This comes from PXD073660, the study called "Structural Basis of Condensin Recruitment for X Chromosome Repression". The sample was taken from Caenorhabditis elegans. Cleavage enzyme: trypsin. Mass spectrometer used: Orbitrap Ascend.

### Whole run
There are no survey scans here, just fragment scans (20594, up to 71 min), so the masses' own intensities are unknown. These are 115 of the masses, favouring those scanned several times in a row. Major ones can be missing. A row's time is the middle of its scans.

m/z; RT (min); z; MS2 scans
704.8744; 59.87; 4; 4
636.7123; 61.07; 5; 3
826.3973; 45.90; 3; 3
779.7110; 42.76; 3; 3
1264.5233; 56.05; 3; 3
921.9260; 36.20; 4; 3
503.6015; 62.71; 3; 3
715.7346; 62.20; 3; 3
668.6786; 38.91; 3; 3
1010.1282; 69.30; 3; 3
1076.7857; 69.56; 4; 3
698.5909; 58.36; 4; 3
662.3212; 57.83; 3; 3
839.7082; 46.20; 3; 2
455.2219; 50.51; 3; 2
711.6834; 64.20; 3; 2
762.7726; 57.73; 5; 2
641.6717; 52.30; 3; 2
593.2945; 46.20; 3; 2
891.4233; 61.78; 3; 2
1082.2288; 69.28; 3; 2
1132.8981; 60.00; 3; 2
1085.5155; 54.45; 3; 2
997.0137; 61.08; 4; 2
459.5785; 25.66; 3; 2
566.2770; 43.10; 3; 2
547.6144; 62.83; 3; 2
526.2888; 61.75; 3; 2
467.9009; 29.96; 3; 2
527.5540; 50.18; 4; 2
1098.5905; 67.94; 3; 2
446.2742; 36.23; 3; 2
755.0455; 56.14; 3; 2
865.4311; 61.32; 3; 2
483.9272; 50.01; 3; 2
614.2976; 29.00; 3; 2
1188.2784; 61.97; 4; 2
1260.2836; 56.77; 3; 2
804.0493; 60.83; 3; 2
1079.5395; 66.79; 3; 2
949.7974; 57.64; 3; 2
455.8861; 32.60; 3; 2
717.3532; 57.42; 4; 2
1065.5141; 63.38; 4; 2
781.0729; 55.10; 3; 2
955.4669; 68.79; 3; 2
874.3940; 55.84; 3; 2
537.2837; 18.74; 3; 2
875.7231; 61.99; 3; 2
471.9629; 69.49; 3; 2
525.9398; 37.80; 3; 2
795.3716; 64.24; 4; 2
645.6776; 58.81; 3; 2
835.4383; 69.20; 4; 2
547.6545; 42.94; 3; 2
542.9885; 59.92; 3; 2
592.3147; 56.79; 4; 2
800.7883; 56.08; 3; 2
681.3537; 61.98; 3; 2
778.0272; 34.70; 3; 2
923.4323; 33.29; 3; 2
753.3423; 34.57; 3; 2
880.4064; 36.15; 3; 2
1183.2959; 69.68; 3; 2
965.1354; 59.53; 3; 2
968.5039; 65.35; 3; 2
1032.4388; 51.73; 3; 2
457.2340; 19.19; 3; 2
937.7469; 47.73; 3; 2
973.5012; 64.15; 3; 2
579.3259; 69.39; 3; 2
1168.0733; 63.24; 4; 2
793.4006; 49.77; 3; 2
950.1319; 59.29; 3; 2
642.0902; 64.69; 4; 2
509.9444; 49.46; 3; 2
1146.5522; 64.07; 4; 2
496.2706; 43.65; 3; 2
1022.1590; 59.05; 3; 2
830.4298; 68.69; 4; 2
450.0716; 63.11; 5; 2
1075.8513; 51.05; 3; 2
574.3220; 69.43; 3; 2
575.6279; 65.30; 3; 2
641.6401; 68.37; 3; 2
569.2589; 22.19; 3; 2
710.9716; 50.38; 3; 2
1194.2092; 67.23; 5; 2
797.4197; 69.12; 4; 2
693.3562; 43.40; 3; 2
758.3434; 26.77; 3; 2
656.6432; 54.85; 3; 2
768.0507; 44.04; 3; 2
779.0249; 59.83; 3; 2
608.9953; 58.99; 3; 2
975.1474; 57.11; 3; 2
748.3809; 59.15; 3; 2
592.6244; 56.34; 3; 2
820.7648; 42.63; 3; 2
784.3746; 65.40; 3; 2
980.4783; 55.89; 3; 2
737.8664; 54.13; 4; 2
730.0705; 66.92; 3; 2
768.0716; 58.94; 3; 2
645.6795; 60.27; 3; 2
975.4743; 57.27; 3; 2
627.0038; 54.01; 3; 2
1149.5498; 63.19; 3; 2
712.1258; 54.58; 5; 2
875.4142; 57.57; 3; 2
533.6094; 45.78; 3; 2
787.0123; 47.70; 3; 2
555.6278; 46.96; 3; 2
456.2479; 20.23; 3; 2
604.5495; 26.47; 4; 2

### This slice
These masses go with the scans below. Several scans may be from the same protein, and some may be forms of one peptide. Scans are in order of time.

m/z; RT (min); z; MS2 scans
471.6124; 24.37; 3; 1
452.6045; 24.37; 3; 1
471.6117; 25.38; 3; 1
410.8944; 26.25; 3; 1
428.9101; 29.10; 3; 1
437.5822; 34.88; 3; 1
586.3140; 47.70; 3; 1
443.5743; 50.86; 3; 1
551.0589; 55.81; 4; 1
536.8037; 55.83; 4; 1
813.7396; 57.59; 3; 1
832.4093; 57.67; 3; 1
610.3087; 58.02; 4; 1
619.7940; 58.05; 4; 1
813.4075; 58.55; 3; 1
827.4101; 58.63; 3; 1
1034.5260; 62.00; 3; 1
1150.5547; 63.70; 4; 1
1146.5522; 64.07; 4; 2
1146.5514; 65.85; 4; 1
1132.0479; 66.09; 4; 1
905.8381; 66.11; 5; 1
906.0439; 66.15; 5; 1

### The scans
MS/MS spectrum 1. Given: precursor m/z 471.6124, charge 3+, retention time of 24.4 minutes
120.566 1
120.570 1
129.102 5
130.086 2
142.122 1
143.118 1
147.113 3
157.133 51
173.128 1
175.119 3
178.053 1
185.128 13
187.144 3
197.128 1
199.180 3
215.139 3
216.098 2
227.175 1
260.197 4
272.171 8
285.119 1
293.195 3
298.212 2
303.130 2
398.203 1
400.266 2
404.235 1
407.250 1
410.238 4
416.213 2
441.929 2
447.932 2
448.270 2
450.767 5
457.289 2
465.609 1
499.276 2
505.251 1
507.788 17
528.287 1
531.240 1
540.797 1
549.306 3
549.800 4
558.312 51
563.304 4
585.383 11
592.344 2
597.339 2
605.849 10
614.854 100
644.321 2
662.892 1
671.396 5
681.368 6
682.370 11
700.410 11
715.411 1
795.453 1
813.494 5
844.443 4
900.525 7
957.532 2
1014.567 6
Assignment: ALLTNSLDK[Carbamidomethyl]KPR [0.40]; or ALLTNSLDKK[Carbamidomethyl]PR [0.35]
The peaks do not settle the modification site.
From: Condensin complex subunit dpy-26 (dpy-26, G5EGE9), if the peptide is right
Annotation under the best match:
* 175.119 = y1 +R
* 272.171 = y2 +P
* 400.266 = y3 +K
* 585.383 = y4 +K[Carbamidomethyl]
* 293.195 = y4 2+
* 700.410 = y5 +D
* 813.494 = y6 +L
* 407.250 = y6 2+
* 900.525 = y7 +S
* 450.767 = y7 2+
* 1014.567 = y8 +N
* 507.788 = y8 2+
* 558.312 = y9 2+ +T
* 614.854 = y10 2+ +L
* 410.238 = y10 3+
* 671.396 = y11 2+ +L
* 447.932 = y11 3+
* 185.128 = b2 +AL
* 298.212 = b3 +L
* 499.276 = y8-NH3 2+
* 549.306 = y9-H2O 2+
* 549.800 = y9-NH3 2+
* 605.849 = y10-H2O 2+
* 157.133 = a2
* 465.609 = prec-H2O 3+
* 187.144 = internal LT-CO
* 197.128 = internal LT-H2O
* 199.180 = internal LL-CO
* 215.139 = internal LT
* 216.098 = internal TN
* 227.175 = internal LL
* 285.119 = internal TNS-H2O
* 303.130 = internal TNS
* 416.213 = internal LTNS
* 448.270 = y11 3+ isotope

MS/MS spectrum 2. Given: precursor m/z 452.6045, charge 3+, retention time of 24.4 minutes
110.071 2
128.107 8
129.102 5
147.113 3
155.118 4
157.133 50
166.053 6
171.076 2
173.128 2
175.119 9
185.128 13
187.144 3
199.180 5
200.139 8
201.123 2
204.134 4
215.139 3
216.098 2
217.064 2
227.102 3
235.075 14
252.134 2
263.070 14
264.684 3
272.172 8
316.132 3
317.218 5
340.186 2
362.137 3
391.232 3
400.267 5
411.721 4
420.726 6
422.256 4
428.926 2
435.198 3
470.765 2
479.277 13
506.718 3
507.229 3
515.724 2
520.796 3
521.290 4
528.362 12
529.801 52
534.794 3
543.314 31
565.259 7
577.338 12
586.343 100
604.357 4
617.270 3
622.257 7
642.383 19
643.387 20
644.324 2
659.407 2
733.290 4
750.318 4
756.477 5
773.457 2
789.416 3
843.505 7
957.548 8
Assignment: ALLTNSLDKKPR [0.99]
From: Condensin complex subunit dpy-26 (dpy-26, G5EGE9)
Annotation:
* 175.119 = y1 +R
* 272.172 = y2 +P
* 400.267 = y3 +K
* 528.362 = y4 +K
* 264.684 = y4 2+
* 643.387 = y5 +D
* 756.477 = y6 +L
* 843.505 = y7 +S
* 422.256 = y7 2+
* 957.548 = y8 +N
* 479.277 = y8 2+
* 529.801 = y9 2+ +T
* 586.343 = y10 2+ +L
* 391.232 = y10 3+
* 428.926 = y11 3+ +L
* 185.128 = b2 +AL
* 470.765 = y8-NH3 2+
* 520.796 = y9-H2O 2+
* 521.290 = y9-NH3 2+
* 577.338 = y10-H2O 2+
* 157.133 = a2
* 173.128 = internal SL-CO
* 187.144 = internal LT-CO
* 201.123 = internal SL
* 215.139 = internal LT
* 216.098 = internal TN

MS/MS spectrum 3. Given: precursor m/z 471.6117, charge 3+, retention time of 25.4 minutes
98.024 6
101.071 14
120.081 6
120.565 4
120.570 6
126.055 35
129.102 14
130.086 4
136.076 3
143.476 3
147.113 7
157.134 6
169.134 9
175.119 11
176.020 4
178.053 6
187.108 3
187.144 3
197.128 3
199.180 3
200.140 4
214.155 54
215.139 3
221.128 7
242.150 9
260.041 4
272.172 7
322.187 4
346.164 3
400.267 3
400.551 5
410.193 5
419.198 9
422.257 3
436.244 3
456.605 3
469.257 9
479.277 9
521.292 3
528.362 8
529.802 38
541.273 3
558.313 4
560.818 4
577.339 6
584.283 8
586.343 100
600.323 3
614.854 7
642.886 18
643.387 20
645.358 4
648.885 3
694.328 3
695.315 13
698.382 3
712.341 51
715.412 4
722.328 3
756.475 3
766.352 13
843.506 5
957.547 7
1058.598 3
Assignment: not identified

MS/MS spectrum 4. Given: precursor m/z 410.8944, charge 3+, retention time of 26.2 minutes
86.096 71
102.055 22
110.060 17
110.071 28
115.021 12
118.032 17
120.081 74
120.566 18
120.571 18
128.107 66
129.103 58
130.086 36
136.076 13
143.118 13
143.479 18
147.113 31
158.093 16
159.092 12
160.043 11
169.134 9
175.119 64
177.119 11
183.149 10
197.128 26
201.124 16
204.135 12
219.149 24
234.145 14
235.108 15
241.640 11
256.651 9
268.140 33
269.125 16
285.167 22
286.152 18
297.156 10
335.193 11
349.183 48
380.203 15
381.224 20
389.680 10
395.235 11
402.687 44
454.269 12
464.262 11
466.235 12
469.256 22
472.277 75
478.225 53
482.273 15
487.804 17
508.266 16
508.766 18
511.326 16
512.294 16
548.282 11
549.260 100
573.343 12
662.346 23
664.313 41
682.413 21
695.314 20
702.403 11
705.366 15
Assignment: none found

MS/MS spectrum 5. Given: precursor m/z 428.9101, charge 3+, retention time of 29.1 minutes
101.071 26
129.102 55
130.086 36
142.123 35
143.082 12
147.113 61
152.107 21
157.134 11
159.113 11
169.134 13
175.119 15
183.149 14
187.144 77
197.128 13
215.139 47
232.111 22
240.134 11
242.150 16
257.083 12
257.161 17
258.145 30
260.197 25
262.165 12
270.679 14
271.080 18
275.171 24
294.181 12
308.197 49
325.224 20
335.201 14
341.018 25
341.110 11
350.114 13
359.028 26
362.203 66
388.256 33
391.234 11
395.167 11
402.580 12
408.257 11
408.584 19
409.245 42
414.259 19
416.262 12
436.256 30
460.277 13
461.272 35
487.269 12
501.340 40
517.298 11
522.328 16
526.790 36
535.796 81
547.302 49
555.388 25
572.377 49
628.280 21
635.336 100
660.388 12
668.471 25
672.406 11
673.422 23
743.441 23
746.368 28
Assignment: LTPPLQSSVSQK [0.99]
From: Condensin complex subunit dpy-26 (dpy-26, G5EGE9)
Annotation:
* 147.113 = y1 +K
* 275.171 = y2 +Q
* 362.203 = y3 +S
* 461.272 = y4 +V
* 635.336 = y6 +SS
* 487.269 = y9 2+ +PLQ
* 535.796 = y10 2+ +P
* 215.139 = b2 +LT
* 409.245 = b4 +PP
* 522.328 = b5 +L
* 129.102 = y1-H2O
* 130.086 = y1-NH3
* 257.161 = y2-H2O
* 258.145 = y2-NH3
* 746.368 = y7-NH3
* 526.790 = y10-H2O 2+
* 197.128 = b2-H2O
* 294.181 = b3-H2O
* 391.234 = b4-H2O
* 187.144 = a2
* 242.150 = internal LQ
* 308.197 = internal PPL
* 436.256 = internal PPLQ
* 101.071 = imm. Q

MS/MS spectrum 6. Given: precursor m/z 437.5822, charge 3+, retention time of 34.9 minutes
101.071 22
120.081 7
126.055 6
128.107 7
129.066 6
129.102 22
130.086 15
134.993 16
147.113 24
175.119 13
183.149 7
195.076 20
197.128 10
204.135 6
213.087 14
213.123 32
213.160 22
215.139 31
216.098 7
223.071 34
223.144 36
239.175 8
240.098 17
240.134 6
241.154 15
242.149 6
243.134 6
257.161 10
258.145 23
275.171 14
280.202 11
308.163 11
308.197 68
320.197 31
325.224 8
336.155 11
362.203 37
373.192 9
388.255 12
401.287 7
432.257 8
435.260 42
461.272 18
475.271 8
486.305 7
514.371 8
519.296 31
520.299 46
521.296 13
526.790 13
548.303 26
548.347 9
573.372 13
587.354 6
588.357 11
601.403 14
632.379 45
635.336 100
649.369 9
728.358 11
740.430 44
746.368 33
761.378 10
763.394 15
Compared with scan 5, this peptide measures about 26.02 Da heavier. Shared peaks include that scan's y1, y2, y3, y4 and y6. Shifted by that mass: scan 5's b2 to 241.154, b4 to 435.260, b5 to 548.347.
Assignment: [Delta:H(2)C(2)]-LTPPLQSSVSQK [0.85]
From: Condensin complex subunit dpy-26 (dpy-26, G5EGE9)
Annotation:
* 147.113 = y1 +K
* 275.171 = y2 +Q
* 362.203 = y3 +S
* 461.272 = y4 +V
* 548.303 = y5 +S
* 635.336 = y6 +S
* 763.394 = y7 +Q
* 241.154 = b2 +[Delta:H(2)C(2)]-LT
* 435.260 = b4 +PP
* 548.347 = b5 +L
* 129.102 = y1-H2O
* 130.086 = y1-NH3
* 257.161 = y2-H2O
* 258.145 = y2-NH3
* 746.368 = y7-NH3
* 373.192 = y7-H2O 2+
* 526.790 = y10-H2O 2+
* 223.144 = b2-H2O
* 320.197 = b3-H2O
* 213.160 = a2
* 308.197 = internal PPL
* 101.071 = imm. Q

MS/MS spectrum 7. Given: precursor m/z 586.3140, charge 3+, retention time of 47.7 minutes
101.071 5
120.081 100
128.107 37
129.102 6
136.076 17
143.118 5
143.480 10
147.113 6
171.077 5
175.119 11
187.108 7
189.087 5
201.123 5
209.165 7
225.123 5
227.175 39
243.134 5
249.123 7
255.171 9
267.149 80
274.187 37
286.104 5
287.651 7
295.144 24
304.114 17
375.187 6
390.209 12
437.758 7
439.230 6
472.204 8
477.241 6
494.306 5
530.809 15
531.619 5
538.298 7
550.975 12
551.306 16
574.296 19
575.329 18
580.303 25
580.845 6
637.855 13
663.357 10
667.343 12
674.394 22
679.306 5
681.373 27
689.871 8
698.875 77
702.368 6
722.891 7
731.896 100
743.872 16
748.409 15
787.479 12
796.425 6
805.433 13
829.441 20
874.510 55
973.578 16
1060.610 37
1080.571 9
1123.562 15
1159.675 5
Assignment: FFTSDVSVSLVK[Carbamidomethyl]NTR [0.90]
From: Condensin complex subunit dpy-26 (dpy-26, G5EGE9)
Annotation:
* 175.119 = y1 +R
* 390.209 = y3 +NT
* 575.329 = y4 +K[Carbamidomethyl]
* 674.394 = y5 +V
* 787.479 = y6 +L
* 874.510 = y7 +S
* 437.758 = y7 2+
* 973.578 = y8 +V
* 1060.610 = y9 +S
* 530.809 = y9 2+
* 1159.675 = y10 +V
* 637.855 = y11 2+ +D
* 681.373 = y12 2+ +S
* 731.896 = y13 2+ +T
* 805.433 = y14 2+ +F
* 295.144 = b2 +FF
* 722.891 = y13-H2O 2+
* 796.425 = y14-H2O 2+
* 679.306 = b6-H2O
* 267.149 = a2
* 580.303 = prec-H2O 3+
* 171.077 = internal TS-H2O
* 187.108 = internal VS
* 189.087 = internal TS
* 201.123 = internal SL
* 249.123 = internal FT
* 286.104 = internal TSD-H2O
* 304.114 = internal TSD
* 120.081 = imm. F

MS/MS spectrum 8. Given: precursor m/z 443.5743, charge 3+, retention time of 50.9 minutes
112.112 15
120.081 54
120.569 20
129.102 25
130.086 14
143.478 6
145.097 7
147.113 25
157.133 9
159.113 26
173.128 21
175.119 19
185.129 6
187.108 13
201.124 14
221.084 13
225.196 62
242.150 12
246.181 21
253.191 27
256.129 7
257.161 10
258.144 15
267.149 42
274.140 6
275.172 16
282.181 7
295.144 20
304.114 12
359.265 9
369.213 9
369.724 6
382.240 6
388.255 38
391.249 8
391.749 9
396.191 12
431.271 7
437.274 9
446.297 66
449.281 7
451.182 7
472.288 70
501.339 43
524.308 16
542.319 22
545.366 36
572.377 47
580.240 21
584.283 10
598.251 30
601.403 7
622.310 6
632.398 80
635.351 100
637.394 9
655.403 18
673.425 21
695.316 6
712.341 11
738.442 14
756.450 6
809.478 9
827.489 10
Against scan 7, this peptide measures about 428.22 Da lighter. Shared peaks include that scan's b2. Moved by the same mass: scan 7's y4 to 147.113 (y1 here), y5 to 246.181 (y2 here), y6 to 359.265 (y3 here), y7 to 446.297 (y4 here), y8 to 545.366 (y5 here).
Assignment: FFTSDVSVSLVK [0.99]
From: Condensin complex subunit dpy-26 (dpy-26, G5EGE9)
Annotation:
* 147.113 = y1 +K
* 246.181 = y2 +V
* 359.265 = y3 +L
* 446.297 = y4 +S
* 545.366 = y5 +V
* 632.398 = y6 +S
* 295.144 = b2 +FF
* 396.191 = b3 +T
* 598.251 = b5 +SD
* 129.102 = y1-H2O
* 130.086 = y1-NH3
* 580.240 = b5-H2O
* 267.149 = a2
* 256.129 = internal SVS-H2O
* 274.140 = internal SVS
* 304.114 = internal TSD
* 451.182 = internal FTSD
* 120.081 = imm. F

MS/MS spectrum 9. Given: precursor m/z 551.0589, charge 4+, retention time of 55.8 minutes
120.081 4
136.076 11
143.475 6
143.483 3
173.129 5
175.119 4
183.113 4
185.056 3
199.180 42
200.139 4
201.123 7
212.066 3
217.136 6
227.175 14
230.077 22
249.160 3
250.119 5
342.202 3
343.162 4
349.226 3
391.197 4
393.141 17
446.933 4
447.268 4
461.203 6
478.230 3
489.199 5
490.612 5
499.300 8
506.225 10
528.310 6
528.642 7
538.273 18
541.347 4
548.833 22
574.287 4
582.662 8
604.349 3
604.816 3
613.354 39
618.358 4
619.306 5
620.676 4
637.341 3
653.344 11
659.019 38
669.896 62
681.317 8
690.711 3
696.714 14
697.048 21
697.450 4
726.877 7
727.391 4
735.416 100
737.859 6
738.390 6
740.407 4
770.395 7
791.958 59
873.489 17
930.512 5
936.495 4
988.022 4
Assignment: ILDNYLMLEVK[Carbamidomethyl]DRPVIGR [0.50]; or ILDNYLMLEVKD[Carbamidomethyl]RPVIGR [0.20]
The peaks do not settle the modification site.
From: Condensin complex subunit dpy-26 (dpy-26, G5EGE9), if the peptide is right
Annotation under the best match:
* 175.119 = y1 +R
* 541.347 = y5
* 697.450 = y6 +R
* 349.226 = y6 2+
* 499.300 = y8 2+ +K[Carbamidomethyl]D
* 548.833 = y9 2+ +V
* 613.354 = y10 2+ +E
* 669.896 = y11 2+ +L
* 446.933 = y11 3+
* 735.416 = y12 2+ +M
* 490.612 = y12 3+
* 791.958 = y13 2+ +L
* 528.310 = y13 3+
* 873.489 = y14 2+ +Y
* 582.662 = y14 3+
* 930.512 = y15 2+ +N
* 620.676 = y15 3+
* 988.022 = y16 2+ +D
* 659.019 = y16 3+
* 696.714 = y17 3+ +L
* 227.175 = b2 +IL
* 342.202 = b3 +D
* 619.306 = b5 +NY
* 604.349 = y10-H2O 2+
* 199.180 = a2
* 230.077 = internal DN
* 343.162 = internal LDN
* 391.197 = internal NYL
* 393.141 = internal DNY
* 506.225 = internal LDNY
* 136.076 = imm. Y
* 447.268 = y11 3+ isotope
* 528.642 = y13 3+ isotope
* 697.048 = y17 3+ isotope

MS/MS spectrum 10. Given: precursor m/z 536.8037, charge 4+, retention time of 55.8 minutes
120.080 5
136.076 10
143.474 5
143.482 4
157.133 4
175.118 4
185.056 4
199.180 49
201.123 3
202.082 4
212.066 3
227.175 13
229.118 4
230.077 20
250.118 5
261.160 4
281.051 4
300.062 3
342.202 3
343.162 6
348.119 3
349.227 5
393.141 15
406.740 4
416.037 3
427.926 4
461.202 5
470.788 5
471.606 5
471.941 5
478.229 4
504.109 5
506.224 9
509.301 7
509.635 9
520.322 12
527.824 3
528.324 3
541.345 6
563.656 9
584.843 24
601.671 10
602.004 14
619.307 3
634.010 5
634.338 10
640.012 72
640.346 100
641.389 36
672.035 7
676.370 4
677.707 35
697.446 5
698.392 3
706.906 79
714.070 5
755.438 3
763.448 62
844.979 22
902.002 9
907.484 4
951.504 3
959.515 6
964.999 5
Assignment: ILDNYLMLEVKDRPVIGR [0.99]
From: Condensin complex subunit dpy-26 (dpy-26, G5EGE9)
Annotation:
* 175.118 = y1 +R
* 541.345 = y5
* 697.446 = y6 +R
* 349.227 = y6 2+
* 406.740 = y7 2+ +D
* 470.788 = y8 2+ +K
* 520.322 = y9 2+ +V
* 584.843 = y10 2+ +E
* 641.389 = y11 2+ +L
* 427.926 = y11 3+
* 706.906 = y12 2+ +M
* 471.606 = y12 3+
* 763.448 = y13 2+ +L
* 509.301 = y13 3+
* 844.979 = y14 2+ +Y
* 563.656 = y14 3+
* 902.002 = y15 2+ +N
* 601.671 = y15 3+
* 959.515 = y16 2+ +D
* 640.012 = y16 3+
* 677.707 = y17 3+ +L
* 227.175 = b2 +IL
* 342.202 = b3 +D
* 619.307 = b5 +NY
* 698.392 = y12-NH3 2+
* 199.180 = a2
* 201.123 = internal LD-CO
* 202.082 = internal DN-CO
* 229.118 = internal LD
* 230.077 = internal DN
* 343.162 = internal LDN
* 393.141 = internal DNY
* 506.224 = internal LDNY
* 136.076 = imm. Y
* 471.941 = y12 3+ isotope
* 509.635 = y13 3+ isotope
* 602.004 = y15 3+ isotope
* 640.346 = y16 3+ isotope

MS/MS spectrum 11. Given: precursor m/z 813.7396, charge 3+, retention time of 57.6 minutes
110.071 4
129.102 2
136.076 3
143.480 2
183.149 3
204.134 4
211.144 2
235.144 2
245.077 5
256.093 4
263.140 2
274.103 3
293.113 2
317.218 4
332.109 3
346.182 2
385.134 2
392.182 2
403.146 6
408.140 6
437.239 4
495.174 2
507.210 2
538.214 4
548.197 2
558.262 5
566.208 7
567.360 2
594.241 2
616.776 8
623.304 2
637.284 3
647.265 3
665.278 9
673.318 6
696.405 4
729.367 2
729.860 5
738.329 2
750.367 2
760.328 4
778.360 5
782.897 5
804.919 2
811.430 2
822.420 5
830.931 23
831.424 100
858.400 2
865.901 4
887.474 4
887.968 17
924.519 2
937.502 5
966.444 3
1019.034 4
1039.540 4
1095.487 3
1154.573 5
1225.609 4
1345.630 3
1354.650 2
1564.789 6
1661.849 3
Assignment: ASDEYVLPPLEAN[Deamidated]DLDEHLIGK [0.99]
From: Condensin complex subunit dpy-26 (dpy-26, G5EGE9)
Annotation:
* 204.134 = y2 +GK
* 317.218 = y3 +I
* 567.360 = y5 +HL
* 696.405 = y6 +E
* 811.430 = y7 +D
* 924.519 = y8 +L
* 1039.540 = y9 +D
* 1154.573 = y10 +N[Deamidated]
* 1225.609 = y11 +A
* 1354.650 = y12 +E
* 1564.789 = y14 +PL
* 782.897 = y14 2+
* 1661.849 = y15 +P
* 831.424 = y15 2+
* 887.968 = y16 2+ +L
* 937.502 = y17 2+ +V
* 1019.034 = y18 2+ +Y
* 274.103 = b3 +ASD
* 403.146 = b4 +E
* 566.208 = b5 +Y
* 665.278 = b6 +V
* 778.360 = b7 +L
* 129.102 = y1-H2O
* 822.420 = y15-H2O 2+
* 256.093 = b3-H2O
* 385.134 = b4-H2O
* 548.197 = b5-H2O
* 647.265 = b6-H2O
* 538.214 = a5
* 637.284 = a6
* 750.367 = a7
* 183.149 = internal LP-CO
* 211.144 = internal LP
* 235.144 = internal YV-CO
* 245.077 = internal DE
* 263.140 = internal YV
* 293.113 = internal EY
* 332.109 = internal SDE
* 392.182 = internal EYV
* 408.140 = internal DEY
* 437.239 = internal PPLE
* 495.174 = internal SDEY
* 507.210 = internal DEYV
* 623.304 = internal PPLEAN[Deamidated]
* 110.071 = imm. H
* 136.076 = imm. Y

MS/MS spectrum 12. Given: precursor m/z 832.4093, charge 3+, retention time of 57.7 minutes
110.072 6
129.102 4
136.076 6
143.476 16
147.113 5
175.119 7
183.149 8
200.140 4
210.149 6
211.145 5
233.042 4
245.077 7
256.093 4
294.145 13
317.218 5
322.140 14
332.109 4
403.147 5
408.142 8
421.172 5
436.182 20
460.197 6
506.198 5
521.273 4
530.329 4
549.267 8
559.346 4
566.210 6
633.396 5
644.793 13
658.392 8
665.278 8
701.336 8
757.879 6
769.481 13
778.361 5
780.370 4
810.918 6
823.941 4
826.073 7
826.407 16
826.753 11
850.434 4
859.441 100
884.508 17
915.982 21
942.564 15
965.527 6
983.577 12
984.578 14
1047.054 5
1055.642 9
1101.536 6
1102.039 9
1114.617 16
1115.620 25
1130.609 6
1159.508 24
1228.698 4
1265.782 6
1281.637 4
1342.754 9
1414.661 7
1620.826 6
Assignment: ASDEYVLPPLEANDLDEH[Carbamidomethyl]LIGK [0.20]; or ASDEYVLPPLEANDLD[Carbamidomethyl]EHLIGK [0.05]; or ASDEYVLPPLEANDLDE[Carbamidomethyl]HLIGK [0.05]
The peaks do not settle the modification site.
From: Condensin complex subunit dpy-26 (dpy-26, G5EGE9), if the peptide is right
Annotation under the best match:
* 147.113 = y1 +K
* 317.218 = y3 +IG
* 1281.637 = y11
* 1620.826 = y14 +PLE
* 810.918 = y14 2+
* 859.441 = y15 2+ +P
* 915.982 = y16 2+ +L
* 965.527 = y17 2+ +V
* 1047.054 = y18 2+ +Y
* 403.147 = b4
* 566.210 = b5 +Y
* 665.278 = b6 +V
* 778.361 = b7 +L
* 129.102 = y1-H2O
* 850.434 = y7-H2O
* 256.093 = b3-H2O
* 826.407 = prec-H2O 3+
* 332.109 = internal SDE
* 408.142 = internal DEY
* 110.072 = imm. H
* 136.076 = imm. Y

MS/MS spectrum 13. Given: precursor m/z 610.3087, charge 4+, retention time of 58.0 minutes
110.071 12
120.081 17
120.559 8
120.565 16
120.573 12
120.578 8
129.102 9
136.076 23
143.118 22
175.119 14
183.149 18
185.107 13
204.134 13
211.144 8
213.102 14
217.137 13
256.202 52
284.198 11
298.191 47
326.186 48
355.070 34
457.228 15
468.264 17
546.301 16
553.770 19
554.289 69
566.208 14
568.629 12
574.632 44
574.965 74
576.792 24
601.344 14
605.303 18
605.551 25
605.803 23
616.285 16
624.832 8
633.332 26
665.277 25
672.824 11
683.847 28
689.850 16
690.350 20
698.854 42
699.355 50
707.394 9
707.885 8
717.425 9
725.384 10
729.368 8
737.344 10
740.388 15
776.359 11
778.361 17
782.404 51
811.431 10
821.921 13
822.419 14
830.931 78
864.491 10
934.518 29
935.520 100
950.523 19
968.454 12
Relative to scan 11, the neutral mass is about 0.99 Da lighter. The peaks in common include scan 11's b5, b6, b7, y2 and y7. Moved by the same mass, divided by the ion's charge: scan 11's y14 2+ to 782.404, y15 2+ to 830.931.
Assignment: ASDEYVLPPLEANDLDEHLIGK [0.90]
From: Condensin complex subunit dpy-26 (dpy-26, G5EGE9)
Annotation:
* 204.134 = y2 +GK
* 811.431 = y7
* 782.404 = y14 2+
* 830.931 = y15 2+ +P
* 554.289 = y15 3+
* 566.208 = b5
* 665.277 = b6 +V
* 778.361 = b7 +L
* 129.102 = y1-H2O
* 821.921 = y15-H2O 2+
* 822.419 = y15-NH3 2+
* 605.803 = prec-H2O 4+
* 284.198 = internal LIG
* 110.071 = imm. H
* 136.076 = imm. Y

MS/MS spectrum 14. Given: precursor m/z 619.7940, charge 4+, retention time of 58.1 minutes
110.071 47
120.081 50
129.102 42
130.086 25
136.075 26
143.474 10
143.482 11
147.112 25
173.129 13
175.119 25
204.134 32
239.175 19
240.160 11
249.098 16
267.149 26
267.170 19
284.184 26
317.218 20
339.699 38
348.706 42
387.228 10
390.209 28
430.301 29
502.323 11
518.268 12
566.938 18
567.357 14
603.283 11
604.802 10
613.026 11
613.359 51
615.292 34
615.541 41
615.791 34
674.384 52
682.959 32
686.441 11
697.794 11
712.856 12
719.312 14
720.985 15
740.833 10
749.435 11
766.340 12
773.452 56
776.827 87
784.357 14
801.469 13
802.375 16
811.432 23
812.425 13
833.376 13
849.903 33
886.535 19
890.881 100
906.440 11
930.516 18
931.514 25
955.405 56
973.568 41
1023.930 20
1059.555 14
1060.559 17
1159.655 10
Assignment: ASDEYVLPPLEANDLDEHLIGK + a calcium ion in place of two protons (+37.947 Da) (site open) [0.40]
From: Condensin complex subunit dpy-26 (dpy-26, G5EGE9), if the peptide is right
Annotation:
* 147.112 = y1 +K
* 204.134 = y2 +G
* 317.218 = y3 +I
* 430.301 = y4 +L
* 567.357 = y5 +H
* 284.184 = y5 2+
* 348.706 = y6 2+ +E
* 811.432 = y7 +D
* 849.903 = y15 2+
* 566.938 = y15 3+
* 906.440 = y16 2+ +L
* 802.375 = y21 3+
* 1023.930 = b18 2+
* 129.102 = y1-H2O
* 130.086 = y1-NH3
* 339.699 = y6-H2O 2+
* 615.292 = prec-H2O 4+
* 615.541 = prec-NH3 4+
* 110.071 = imm. H
* 136.075 = imm. Y
* 615.791 = prec-NH3 4+ isotope

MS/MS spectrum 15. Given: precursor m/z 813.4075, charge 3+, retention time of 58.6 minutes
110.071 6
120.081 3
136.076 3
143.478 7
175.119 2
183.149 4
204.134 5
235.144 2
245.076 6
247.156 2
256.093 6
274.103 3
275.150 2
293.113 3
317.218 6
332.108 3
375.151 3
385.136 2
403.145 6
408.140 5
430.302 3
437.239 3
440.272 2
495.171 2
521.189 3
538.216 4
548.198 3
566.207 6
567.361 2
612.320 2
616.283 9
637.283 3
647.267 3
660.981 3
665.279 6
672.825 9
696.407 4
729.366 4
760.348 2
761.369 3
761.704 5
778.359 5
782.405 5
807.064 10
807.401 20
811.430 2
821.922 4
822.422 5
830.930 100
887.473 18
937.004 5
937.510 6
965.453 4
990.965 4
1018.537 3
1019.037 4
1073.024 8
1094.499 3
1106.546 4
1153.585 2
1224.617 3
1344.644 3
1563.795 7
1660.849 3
The same neutral mass as scan 13, at another charge. Shared peaks include scan 13's b5, b6, b7, y2, y7, y14 2+ and y15 2+.
Assignment: ASDEYVLPPLEANDLDEHLIGK [0.99]
From: Condensin complex subunit dpy-26 (dpy-26, G5EGE9)
Annotation:
* 204.134 = y2 +GK
* 317.218 = y3 +I
* 430.302 = y4 +L
* 567.361 = y5 +H
* 696.407 = y6 +E
* 811.430 = y7 +D
* 1153.585 = y10 +NDL
* 1224.617 = y11 +A
* 1563.795 = y14 +PLE
* 782.405 = y14 2+
* 1660.849 = y15 +P
* 830.930 = y15 2+
* 887.473 = y16 2+ +L
* 937.004 = y17 2+ +V
* 1018.537 = y18 2+ +Y
* 274.103 = b3 +ASD
* 403.145 = b4 +E
* 566.207 = b5 +Y
* 665.279 = b6 +V
* 778.359 = b7 +L
* 821.922 = y15-H2O 2+
* 822.422 = y15-NH3 2+
* 256.093 = b3-H2O
* 385.136 = b4-H2O
* 548.198 = b5-H2O
* 647.267 = b6-H2O
* 760.348 = b7-H2O
* 375.151 = a4
* 538.216 = a5
* 637.283 = a6
* 807.401 = prec-H2O 3+
* 245.076 = internal DE
* 293.113 = internal EY
* 332.108 = internal SDE
* 408.140 = internal DEY
* 437.239 = internal PPLE
* 495.171 = internal SDEY
* 110.071 = imm. H
* 136.076 = imm. Y
* 937.510 = y17 2+ isotope
* 1019.037 = y18 2+ isotope

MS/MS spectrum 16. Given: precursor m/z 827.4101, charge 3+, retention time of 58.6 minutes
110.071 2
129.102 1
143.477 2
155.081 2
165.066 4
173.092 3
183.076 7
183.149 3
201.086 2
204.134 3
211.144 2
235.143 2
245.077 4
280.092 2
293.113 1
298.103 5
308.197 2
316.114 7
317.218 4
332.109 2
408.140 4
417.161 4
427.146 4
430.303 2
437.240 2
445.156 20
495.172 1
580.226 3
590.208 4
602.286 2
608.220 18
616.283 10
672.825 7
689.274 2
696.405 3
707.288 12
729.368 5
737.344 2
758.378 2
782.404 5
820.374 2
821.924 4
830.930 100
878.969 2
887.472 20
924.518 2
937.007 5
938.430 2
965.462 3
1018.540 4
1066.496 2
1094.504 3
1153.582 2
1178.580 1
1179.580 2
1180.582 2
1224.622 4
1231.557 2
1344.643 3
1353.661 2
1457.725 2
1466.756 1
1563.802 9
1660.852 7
Against scan 13, this peptide measures about 42.00 Da heavier. The peaks in common include that scan's y2, y14 2+ and y15 2+. Moved by the same mass: that scan's b5 to 608.220, b6 to 707.288, b7 to 820.374.
Assignment: [Acetyl]-ASDEYVLPPLEANDLDEHLIGK [0.85]
From: Condensin complex subunit dpy-26 (dpy-26, G5EGE9)
Annotation:
* 204.134 = y2 +GK
* 317.218 = y3 +I
* 430.303 = y4 +L
* 696.405 = y6 +EH
* 924.518 = y8 +LD
* 1153.582 = y10 +ND
* 1224.622 = y11 +A
* 1353.661 = y12 +E
* 1466.756 = y13 +L
* 1563.802 = y14 +P
* 782.404 = y14 2+
* 1660.852 = y15 +P
* 830.930 = y15 2+
* 887.472 = y16 2+ +L
* 937.007 = y17 2+ +V
* 1018.540 = y18 2+ +Y
* 201.086 = b2 +[Acetyl]-AS
* 316.114 = b3 +D
* 445.156 = b4 +E
* 608.220 = b5 +Y
* 707.288 = b6 +V
* 820.374 = b7 +L
* 129.102 = y1-H2O
* 821.924 = y15-H2O 2+
* 183.076 = b2-H2O
* 298.103 = b3-H2O
* 427.146 = b4-H2O
* 590.208 = b5-H2O
* 689.274 = b6-H2O
* 173.092 = a2
* 417.161 = a4
* 580.226 = a5
* 183.149 = internal LP-CO
* 211.144 = internal LP
* 245.077 = internal DE
* 293.113 = internal EY
* 308.197 = internal LPP
* 332.109 = internal SDE
* 408.140 = internal DEY
* 437.240 = internal PPLE
* 495.172 = internal SDEY
* 110.071 = imm. H

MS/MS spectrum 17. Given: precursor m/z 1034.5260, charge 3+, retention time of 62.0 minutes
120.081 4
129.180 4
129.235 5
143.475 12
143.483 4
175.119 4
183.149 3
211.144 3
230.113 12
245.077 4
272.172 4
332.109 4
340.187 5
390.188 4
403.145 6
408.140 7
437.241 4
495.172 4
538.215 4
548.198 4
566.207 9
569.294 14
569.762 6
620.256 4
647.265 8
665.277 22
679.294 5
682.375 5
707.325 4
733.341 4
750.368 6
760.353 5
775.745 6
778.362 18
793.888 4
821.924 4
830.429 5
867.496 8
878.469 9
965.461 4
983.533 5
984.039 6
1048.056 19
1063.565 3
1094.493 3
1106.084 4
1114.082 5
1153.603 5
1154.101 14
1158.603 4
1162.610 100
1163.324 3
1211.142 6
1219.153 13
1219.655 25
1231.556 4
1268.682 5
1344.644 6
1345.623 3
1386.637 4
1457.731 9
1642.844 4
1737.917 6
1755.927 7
Relative to scan 13, the neutral mass is about 663.35 Da heavier. Recurring here: that scan's b5, b6 and b7. Shifted by that mass, divided by the ion's charge: that scan's y2 to 867.496 (y8 here), y14 2+ to 1114.082 (y20 2+ here), y15 2+ to 1162.610 (y21 2+ here).
Assignment: ASDEYVLPPLEANDLDEHLIGKLPIEPN [0.90]
From: Condensin complex subunit dpy-26 (dpy-26, G5EGE9)
Annotation:
* 230.113 = y2 +PN
* 569.294 = y5 +PIE
* 682.375 = y6 +L
* 867.496 = y8 +GK
* 1114.082 = y20 2+
* 1162.610 = y21 2+ +P
* 1219.153 = y22 2+ +L
* 1268.682 = y23 2+ +V
* 403.145 = b4
* 566.207 = b5 +Y
* 665.277 = b6 +V
* 778.362 = b7 +L
* 1153.603 = y21-H2O 2+
* 1154.101 = y21-NH3 2+
* 548.198 = b5-H2O
* 647.265 = b6-H2O
* 760.353 = b7-H2O
* 538.215 = a5
* 750.368 = a7
* 183.149 = internal LP-CO
* 211.144 = internal LP
* 245.077 = internal DE
* 332.109 = internal SDE
* 340.187 = internal PLE
* 408.140 = internal DEY
* 437.241 = internal PPLE
* 495.172 = internal SDEY
* 1219.655 = y22 2+ isotope

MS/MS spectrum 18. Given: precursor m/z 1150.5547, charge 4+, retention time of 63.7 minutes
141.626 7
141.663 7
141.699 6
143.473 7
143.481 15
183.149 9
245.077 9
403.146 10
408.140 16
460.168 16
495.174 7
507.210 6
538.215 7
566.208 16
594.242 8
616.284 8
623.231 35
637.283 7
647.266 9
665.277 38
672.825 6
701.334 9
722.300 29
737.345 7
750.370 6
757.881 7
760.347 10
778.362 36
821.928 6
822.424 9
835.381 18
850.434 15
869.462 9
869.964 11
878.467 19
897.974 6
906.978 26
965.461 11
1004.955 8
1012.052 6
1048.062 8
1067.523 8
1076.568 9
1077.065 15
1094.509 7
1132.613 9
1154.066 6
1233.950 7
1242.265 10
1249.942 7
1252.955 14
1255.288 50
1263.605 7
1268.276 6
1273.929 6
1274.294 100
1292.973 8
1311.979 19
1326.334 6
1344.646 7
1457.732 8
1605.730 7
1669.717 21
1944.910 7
Assignment: no peptide assigned

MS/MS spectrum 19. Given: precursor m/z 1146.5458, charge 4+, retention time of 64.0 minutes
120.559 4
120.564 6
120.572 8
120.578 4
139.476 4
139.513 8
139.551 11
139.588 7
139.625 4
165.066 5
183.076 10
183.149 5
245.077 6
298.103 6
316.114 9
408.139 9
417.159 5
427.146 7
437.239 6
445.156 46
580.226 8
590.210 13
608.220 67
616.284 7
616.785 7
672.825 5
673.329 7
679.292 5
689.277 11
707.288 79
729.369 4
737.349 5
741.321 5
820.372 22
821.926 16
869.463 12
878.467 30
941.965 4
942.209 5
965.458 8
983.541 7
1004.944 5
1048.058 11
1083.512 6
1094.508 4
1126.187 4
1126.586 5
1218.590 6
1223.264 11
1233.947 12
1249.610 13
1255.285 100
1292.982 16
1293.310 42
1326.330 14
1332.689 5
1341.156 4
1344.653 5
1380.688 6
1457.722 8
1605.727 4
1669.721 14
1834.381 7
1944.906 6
Assignment: [Acetyl]-ASDEYVLPPLEANDLDEHLIGKLPIEPNEMDQTLANM[Oxidation]FDK [0.40]
From: Condensin complex subunit dpy-26 (dpy-26, G5EGE9), if the peptide is right
Annotation:
* 741.321 = y6
* 1083.512 = y9 +QTL
* 1669.721 = y14
* 1004.944 = y17 2+ +PIE
* 1255.285 = y33 3+
* 1292.982 = y34 3+ +L
* 316.114 = b3 +[Acetyl]-ASD
* 445.156 = b4 +E
* 608.220 = b5 +Y
* 707.288 = b6 +V
* 820.372 = b7 +L
* 1605.727 = y14-CH4SO
* 1944.906 = y17-CH4SO
* 183.076 = b2-H2O
* 298.103 = b3-H2O
* 427.146 = b4-H2O
* 590.210 = b5-H2O
* 689.277 = b6-H2O
* 417.159 = a4
* 580.226 = a5
* 679.292 = a6
* 245.077 = internal DE
* 408.139 = internal DEY
* 437.239 = internal PPLE
* 1293.310 = y34 3+ isotope

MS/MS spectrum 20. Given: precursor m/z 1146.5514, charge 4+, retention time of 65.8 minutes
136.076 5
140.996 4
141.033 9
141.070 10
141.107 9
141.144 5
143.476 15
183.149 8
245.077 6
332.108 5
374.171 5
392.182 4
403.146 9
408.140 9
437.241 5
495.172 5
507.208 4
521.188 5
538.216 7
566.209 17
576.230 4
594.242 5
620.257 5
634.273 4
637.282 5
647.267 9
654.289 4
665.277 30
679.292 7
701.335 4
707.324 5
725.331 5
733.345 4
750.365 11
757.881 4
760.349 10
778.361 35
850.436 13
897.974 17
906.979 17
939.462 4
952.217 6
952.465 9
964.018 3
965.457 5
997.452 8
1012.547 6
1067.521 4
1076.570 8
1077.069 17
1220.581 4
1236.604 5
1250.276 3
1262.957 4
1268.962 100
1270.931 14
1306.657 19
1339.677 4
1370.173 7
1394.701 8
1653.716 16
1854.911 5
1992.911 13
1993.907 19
Assignment: ASDEYVLPPLEANDLDEHLIGK[Carboxymethyl]LPIEPNEMDQTLANMFDK [0.30]
From: Condensin complex subunit dpy-26 (dpy-26, G5EGE9), if the peptide is right
Annotation:
* 654.289 = y5
* 725.331 = y6 +A
* 939.462 = y8 +TL
* 1067.521 = y9 +Q
* 1653.716 = y14
* 1992.911 = y17 +PIE
* 1854.911 = y32 2+
* 403.146 = b4
* 566.209 = b5 +Y
* 665.277 = b6 +V
* 778.361 = b7 +L
* 392.182 = y3-NH3
* 707.324 = y6-H2O
* 647.267 = b6-H2O
* 760.349 = b7-H2O
* 538.216 = a5
* 637.282 = a6
* 750.365 = a7
* 332.108 = internal SDE
* 408.140 = internal DEY
* 437.241 = internal PPLE
* 495.172 = internal SDEY
* 507.208 = internal DEYV
* 136.076 = imm. Y
* 1993.907 = y17 isotope

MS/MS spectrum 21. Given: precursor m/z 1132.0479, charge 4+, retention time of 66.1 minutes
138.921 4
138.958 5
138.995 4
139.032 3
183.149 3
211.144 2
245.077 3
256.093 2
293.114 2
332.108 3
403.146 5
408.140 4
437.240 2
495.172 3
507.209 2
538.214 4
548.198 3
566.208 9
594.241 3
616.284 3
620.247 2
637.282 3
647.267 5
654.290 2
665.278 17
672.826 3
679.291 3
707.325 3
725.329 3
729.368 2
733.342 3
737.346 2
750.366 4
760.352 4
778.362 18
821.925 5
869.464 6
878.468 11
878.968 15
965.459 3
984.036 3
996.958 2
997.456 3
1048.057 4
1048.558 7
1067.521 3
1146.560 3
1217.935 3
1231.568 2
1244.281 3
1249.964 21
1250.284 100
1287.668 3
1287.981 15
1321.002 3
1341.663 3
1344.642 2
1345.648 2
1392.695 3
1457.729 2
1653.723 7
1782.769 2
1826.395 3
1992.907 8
Relative to scan 17, the neutral mass is about 1423.61 Da heavier. Shared peaks include scan 17's b4, b5, b6 and b7. Shifted by that mass: that scan's y2 to 1653.723 (y14 here), y5 to 1992.907 (y17 here).
Assignment: ASDEYVLPPLEANDLDEHLIGKLPIEPNEMDQTLANMFDK [0.90]
From: Condensin complex subunit dpy-26 (dpy-26, G5EGE9)
Annotation:
* 654.290 = y5
* 725.329 = y6 +A
* 1067.521 = y9 +QTL
* 1653.723 = y14
* 1782.769 = y15 +E
* 1992.907 = y17 +PI
* 996.958 = y17 2+
* 403.146 = b4
* 566.208 = b5 +Y
* 665.278 = b6 +V
* 778.362 = b7 +L
* 1146.560 = b21 2+
* 707.325 = y6-H2O
* 256.093 = b3-H2O
* 548.198 = b5-H2O
* 647.267 = b6-H2O
* 760.352 = b7-H2O
* 538.214 = a5
* 637.282 = a6
* 750.366 = a7
* 332.108 = internal SDE
* 408.140 = internal DEY
* 437.240 = internal PPLE
* 495.172 = internal SDEY
* 507.209 = internal DEYV
* 997.456 = y17 2+ isotope

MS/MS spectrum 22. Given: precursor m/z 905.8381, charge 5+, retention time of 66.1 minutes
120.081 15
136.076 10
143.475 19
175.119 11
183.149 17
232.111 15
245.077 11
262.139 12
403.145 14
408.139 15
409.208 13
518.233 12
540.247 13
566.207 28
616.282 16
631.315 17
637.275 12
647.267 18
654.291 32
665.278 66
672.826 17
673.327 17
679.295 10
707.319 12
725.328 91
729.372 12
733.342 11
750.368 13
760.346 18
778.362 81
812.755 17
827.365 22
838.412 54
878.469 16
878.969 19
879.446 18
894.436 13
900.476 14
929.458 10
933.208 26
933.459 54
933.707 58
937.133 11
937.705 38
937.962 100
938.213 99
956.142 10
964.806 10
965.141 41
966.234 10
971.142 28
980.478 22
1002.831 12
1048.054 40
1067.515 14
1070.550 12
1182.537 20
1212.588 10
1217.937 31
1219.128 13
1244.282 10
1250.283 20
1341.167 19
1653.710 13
The same neutral mass as scan 21, at another charge and at about the same time. The peaks in common include that scan's b4, b5, b6, b7, y5, y6, y9 and y14.
Assignment: ASDEYVLPPLEANDLDEHLIGKLPIEPNEMDQTLANMFDK [0.90]
From: Condensin complex subunit dpy-26 (dpy-26, G5EGE9)
Annotation:
* 262.139 = y2 +DK
* 409.208 = y3 +F
* 540.247 = y4 +M
* 654.291 = y5 +N
* 725.328 = y6 +A
* 838.412 = y7 +L
* 1067.515 = y9 +QT
* 1182.537 = y10 +D
* 1653.710 = y14
* 827.365 = y14 2+
* 403.145 = b4
* 566.207 = b5 +Y
* 665.278 = b6 +V
* 778.362 = b7 +L
* 707.319 = y6-H2O
* 647.267 = b6-H2O
* 760.346 = b7-H2O
* 750.368 = a7
* 408.139 = internal DEY
* 120.081 = imm. F
* 136.076 = imm. Y

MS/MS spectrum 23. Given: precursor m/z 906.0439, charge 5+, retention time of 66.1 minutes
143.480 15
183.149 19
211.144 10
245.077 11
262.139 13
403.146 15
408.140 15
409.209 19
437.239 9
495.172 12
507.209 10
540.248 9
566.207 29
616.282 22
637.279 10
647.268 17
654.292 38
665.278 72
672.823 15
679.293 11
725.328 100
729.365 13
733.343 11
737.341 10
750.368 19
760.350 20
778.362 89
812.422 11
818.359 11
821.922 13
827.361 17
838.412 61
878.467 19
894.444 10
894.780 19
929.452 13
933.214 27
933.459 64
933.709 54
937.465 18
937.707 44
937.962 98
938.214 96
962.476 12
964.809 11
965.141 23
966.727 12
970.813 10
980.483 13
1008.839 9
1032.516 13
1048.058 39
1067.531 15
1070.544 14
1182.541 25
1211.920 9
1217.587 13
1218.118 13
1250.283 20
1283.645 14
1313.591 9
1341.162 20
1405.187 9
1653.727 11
Assignment: ASDEYVLPPLEANDLDEHLIGKLPIEPNEMDQTLANMFDK selected as M+1 [0.85]
From: Condensin complex subunit dpy-26 (dpy-26, G5EGE9)
Annotation:
* 262.139 = y2 +DK
* 409.209 = y3 +F
* 540.248 = y4 +M
* 654.292 = y5 +N
* 725.328 = y6 +A
* 838.412 = y7 +L
* 1182.541 = y10 +DQT
* 1313.591 = y11 +M
* 1653.727 = y14 +PNE
* 827.361 = y14 2+
* 1217.587 = y32 3+
* 403.146 = b4
* 566.207 = b5 +Y
* 665.278 = b6 +V
* 778.362 = b7 +L
* 818.359 = y14-H2O 2+
* 647.268 = b6-H2O
* 760.350 = b7-H2O
* 637.279 = a6
* 750.368 = a7
* 408.140 = internal DEY
* 437.239 = internal PPLE
* 495.172 = internal SDEY
* 507.209 = internal DEYV

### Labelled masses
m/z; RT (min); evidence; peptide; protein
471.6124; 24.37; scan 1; ALLTNSLDK[Carbamidomethyl]KPR (only a guess); dpy-26, if the peptide is right
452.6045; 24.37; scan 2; ALLTNSLDKKPR; dpy-26
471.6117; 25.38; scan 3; unknown; -
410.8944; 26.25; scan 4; unknown; -
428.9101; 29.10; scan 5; LTPPLQSSVSQK; dpy-26
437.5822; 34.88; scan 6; [Delta:H(2)C(2)]-LTPPLQSSVSQK; dpy-26
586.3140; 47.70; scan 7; FFTSDVSVSLVK[Carbamidomethyl]NTR; dpy-26
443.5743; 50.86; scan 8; FFTSDVSVSLVK; dpy-26
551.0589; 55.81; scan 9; ILDNYLMLEVK[Carbamidomethyl]DRPVIGR (uncertain); dpy-26, if the peptide is right
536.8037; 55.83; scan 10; ILDNYLMLEVKDRPVIGR; dpy-26
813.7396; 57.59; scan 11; ASDEYVLPPLEAN[Deamidated]DLDEHLIGK; dpy-26
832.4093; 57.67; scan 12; ASDEYVLPPLEANDLDEH[Carbamidomethyl]LIGK (only a guess); dpy-26, if the peptide is right
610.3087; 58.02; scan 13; ASDEYVLPPLEANDLDEHLIGK; dpy-26
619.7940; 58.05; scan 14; ASDEYVLPPLEANDLDEHLIGK, carrying a calcium ion in place of two protons (+37.947 Da) at an undetermined site (only a guess); dpy-26, if the peptide is right
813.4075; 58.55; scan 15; ASDEYVLPPLEANDLDEHLIGK; dpy-26
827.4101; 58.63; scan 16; [Acetyl]-ASDEYVLPPLEANDLDEHLIGK; dpy-26
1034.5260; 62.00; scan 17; ASDEYVLPPLEANDLDEHLIGKLPIEPN; dpy-26
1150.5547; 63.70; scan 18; unknown; -
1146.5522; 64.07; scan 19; [Acetyl]-ASDEYVLPPLEANDLDEHLIGKLPIEPNEMDQTLANM[Oxidation]FDK (only a guess); dpy-26, if the peptide is right
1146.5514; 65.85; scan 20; ASDEYVLPPLEANDLDEHLIGK[Carboxymethyl]LPIEPNEMDQTLANMFDK (only a guess); dpy-26, if the peptide is right
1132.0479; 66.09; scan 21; ASDEYVLPPLEANDLDEHLIGKLPIEPNEMDQTLANMFDK; dpy-26
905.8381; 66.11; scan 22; ASDEYVLPPLEANDLDEHLIGKLPIEPNEMDQTLANMFDK; dpy-26
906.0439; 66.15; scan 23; ASDEYVLPPLEANDLDEHLIGKLPIEPNEMDQTLANMFDK selected as M+1; dpy-26

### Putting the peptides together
- Scans 2, 5, 6, 7, 8, 10, 11, 13, 15, 16, 17, 21, 22 and 23: 8 peptides of Condensin complex subunit dpy-26 (dpy-26, G5EGE9). These scans cover residues 314-358 and 432-483 of its 1263 residues. Scans 1, 9, 12, 14, 19 and 20 may belong here too.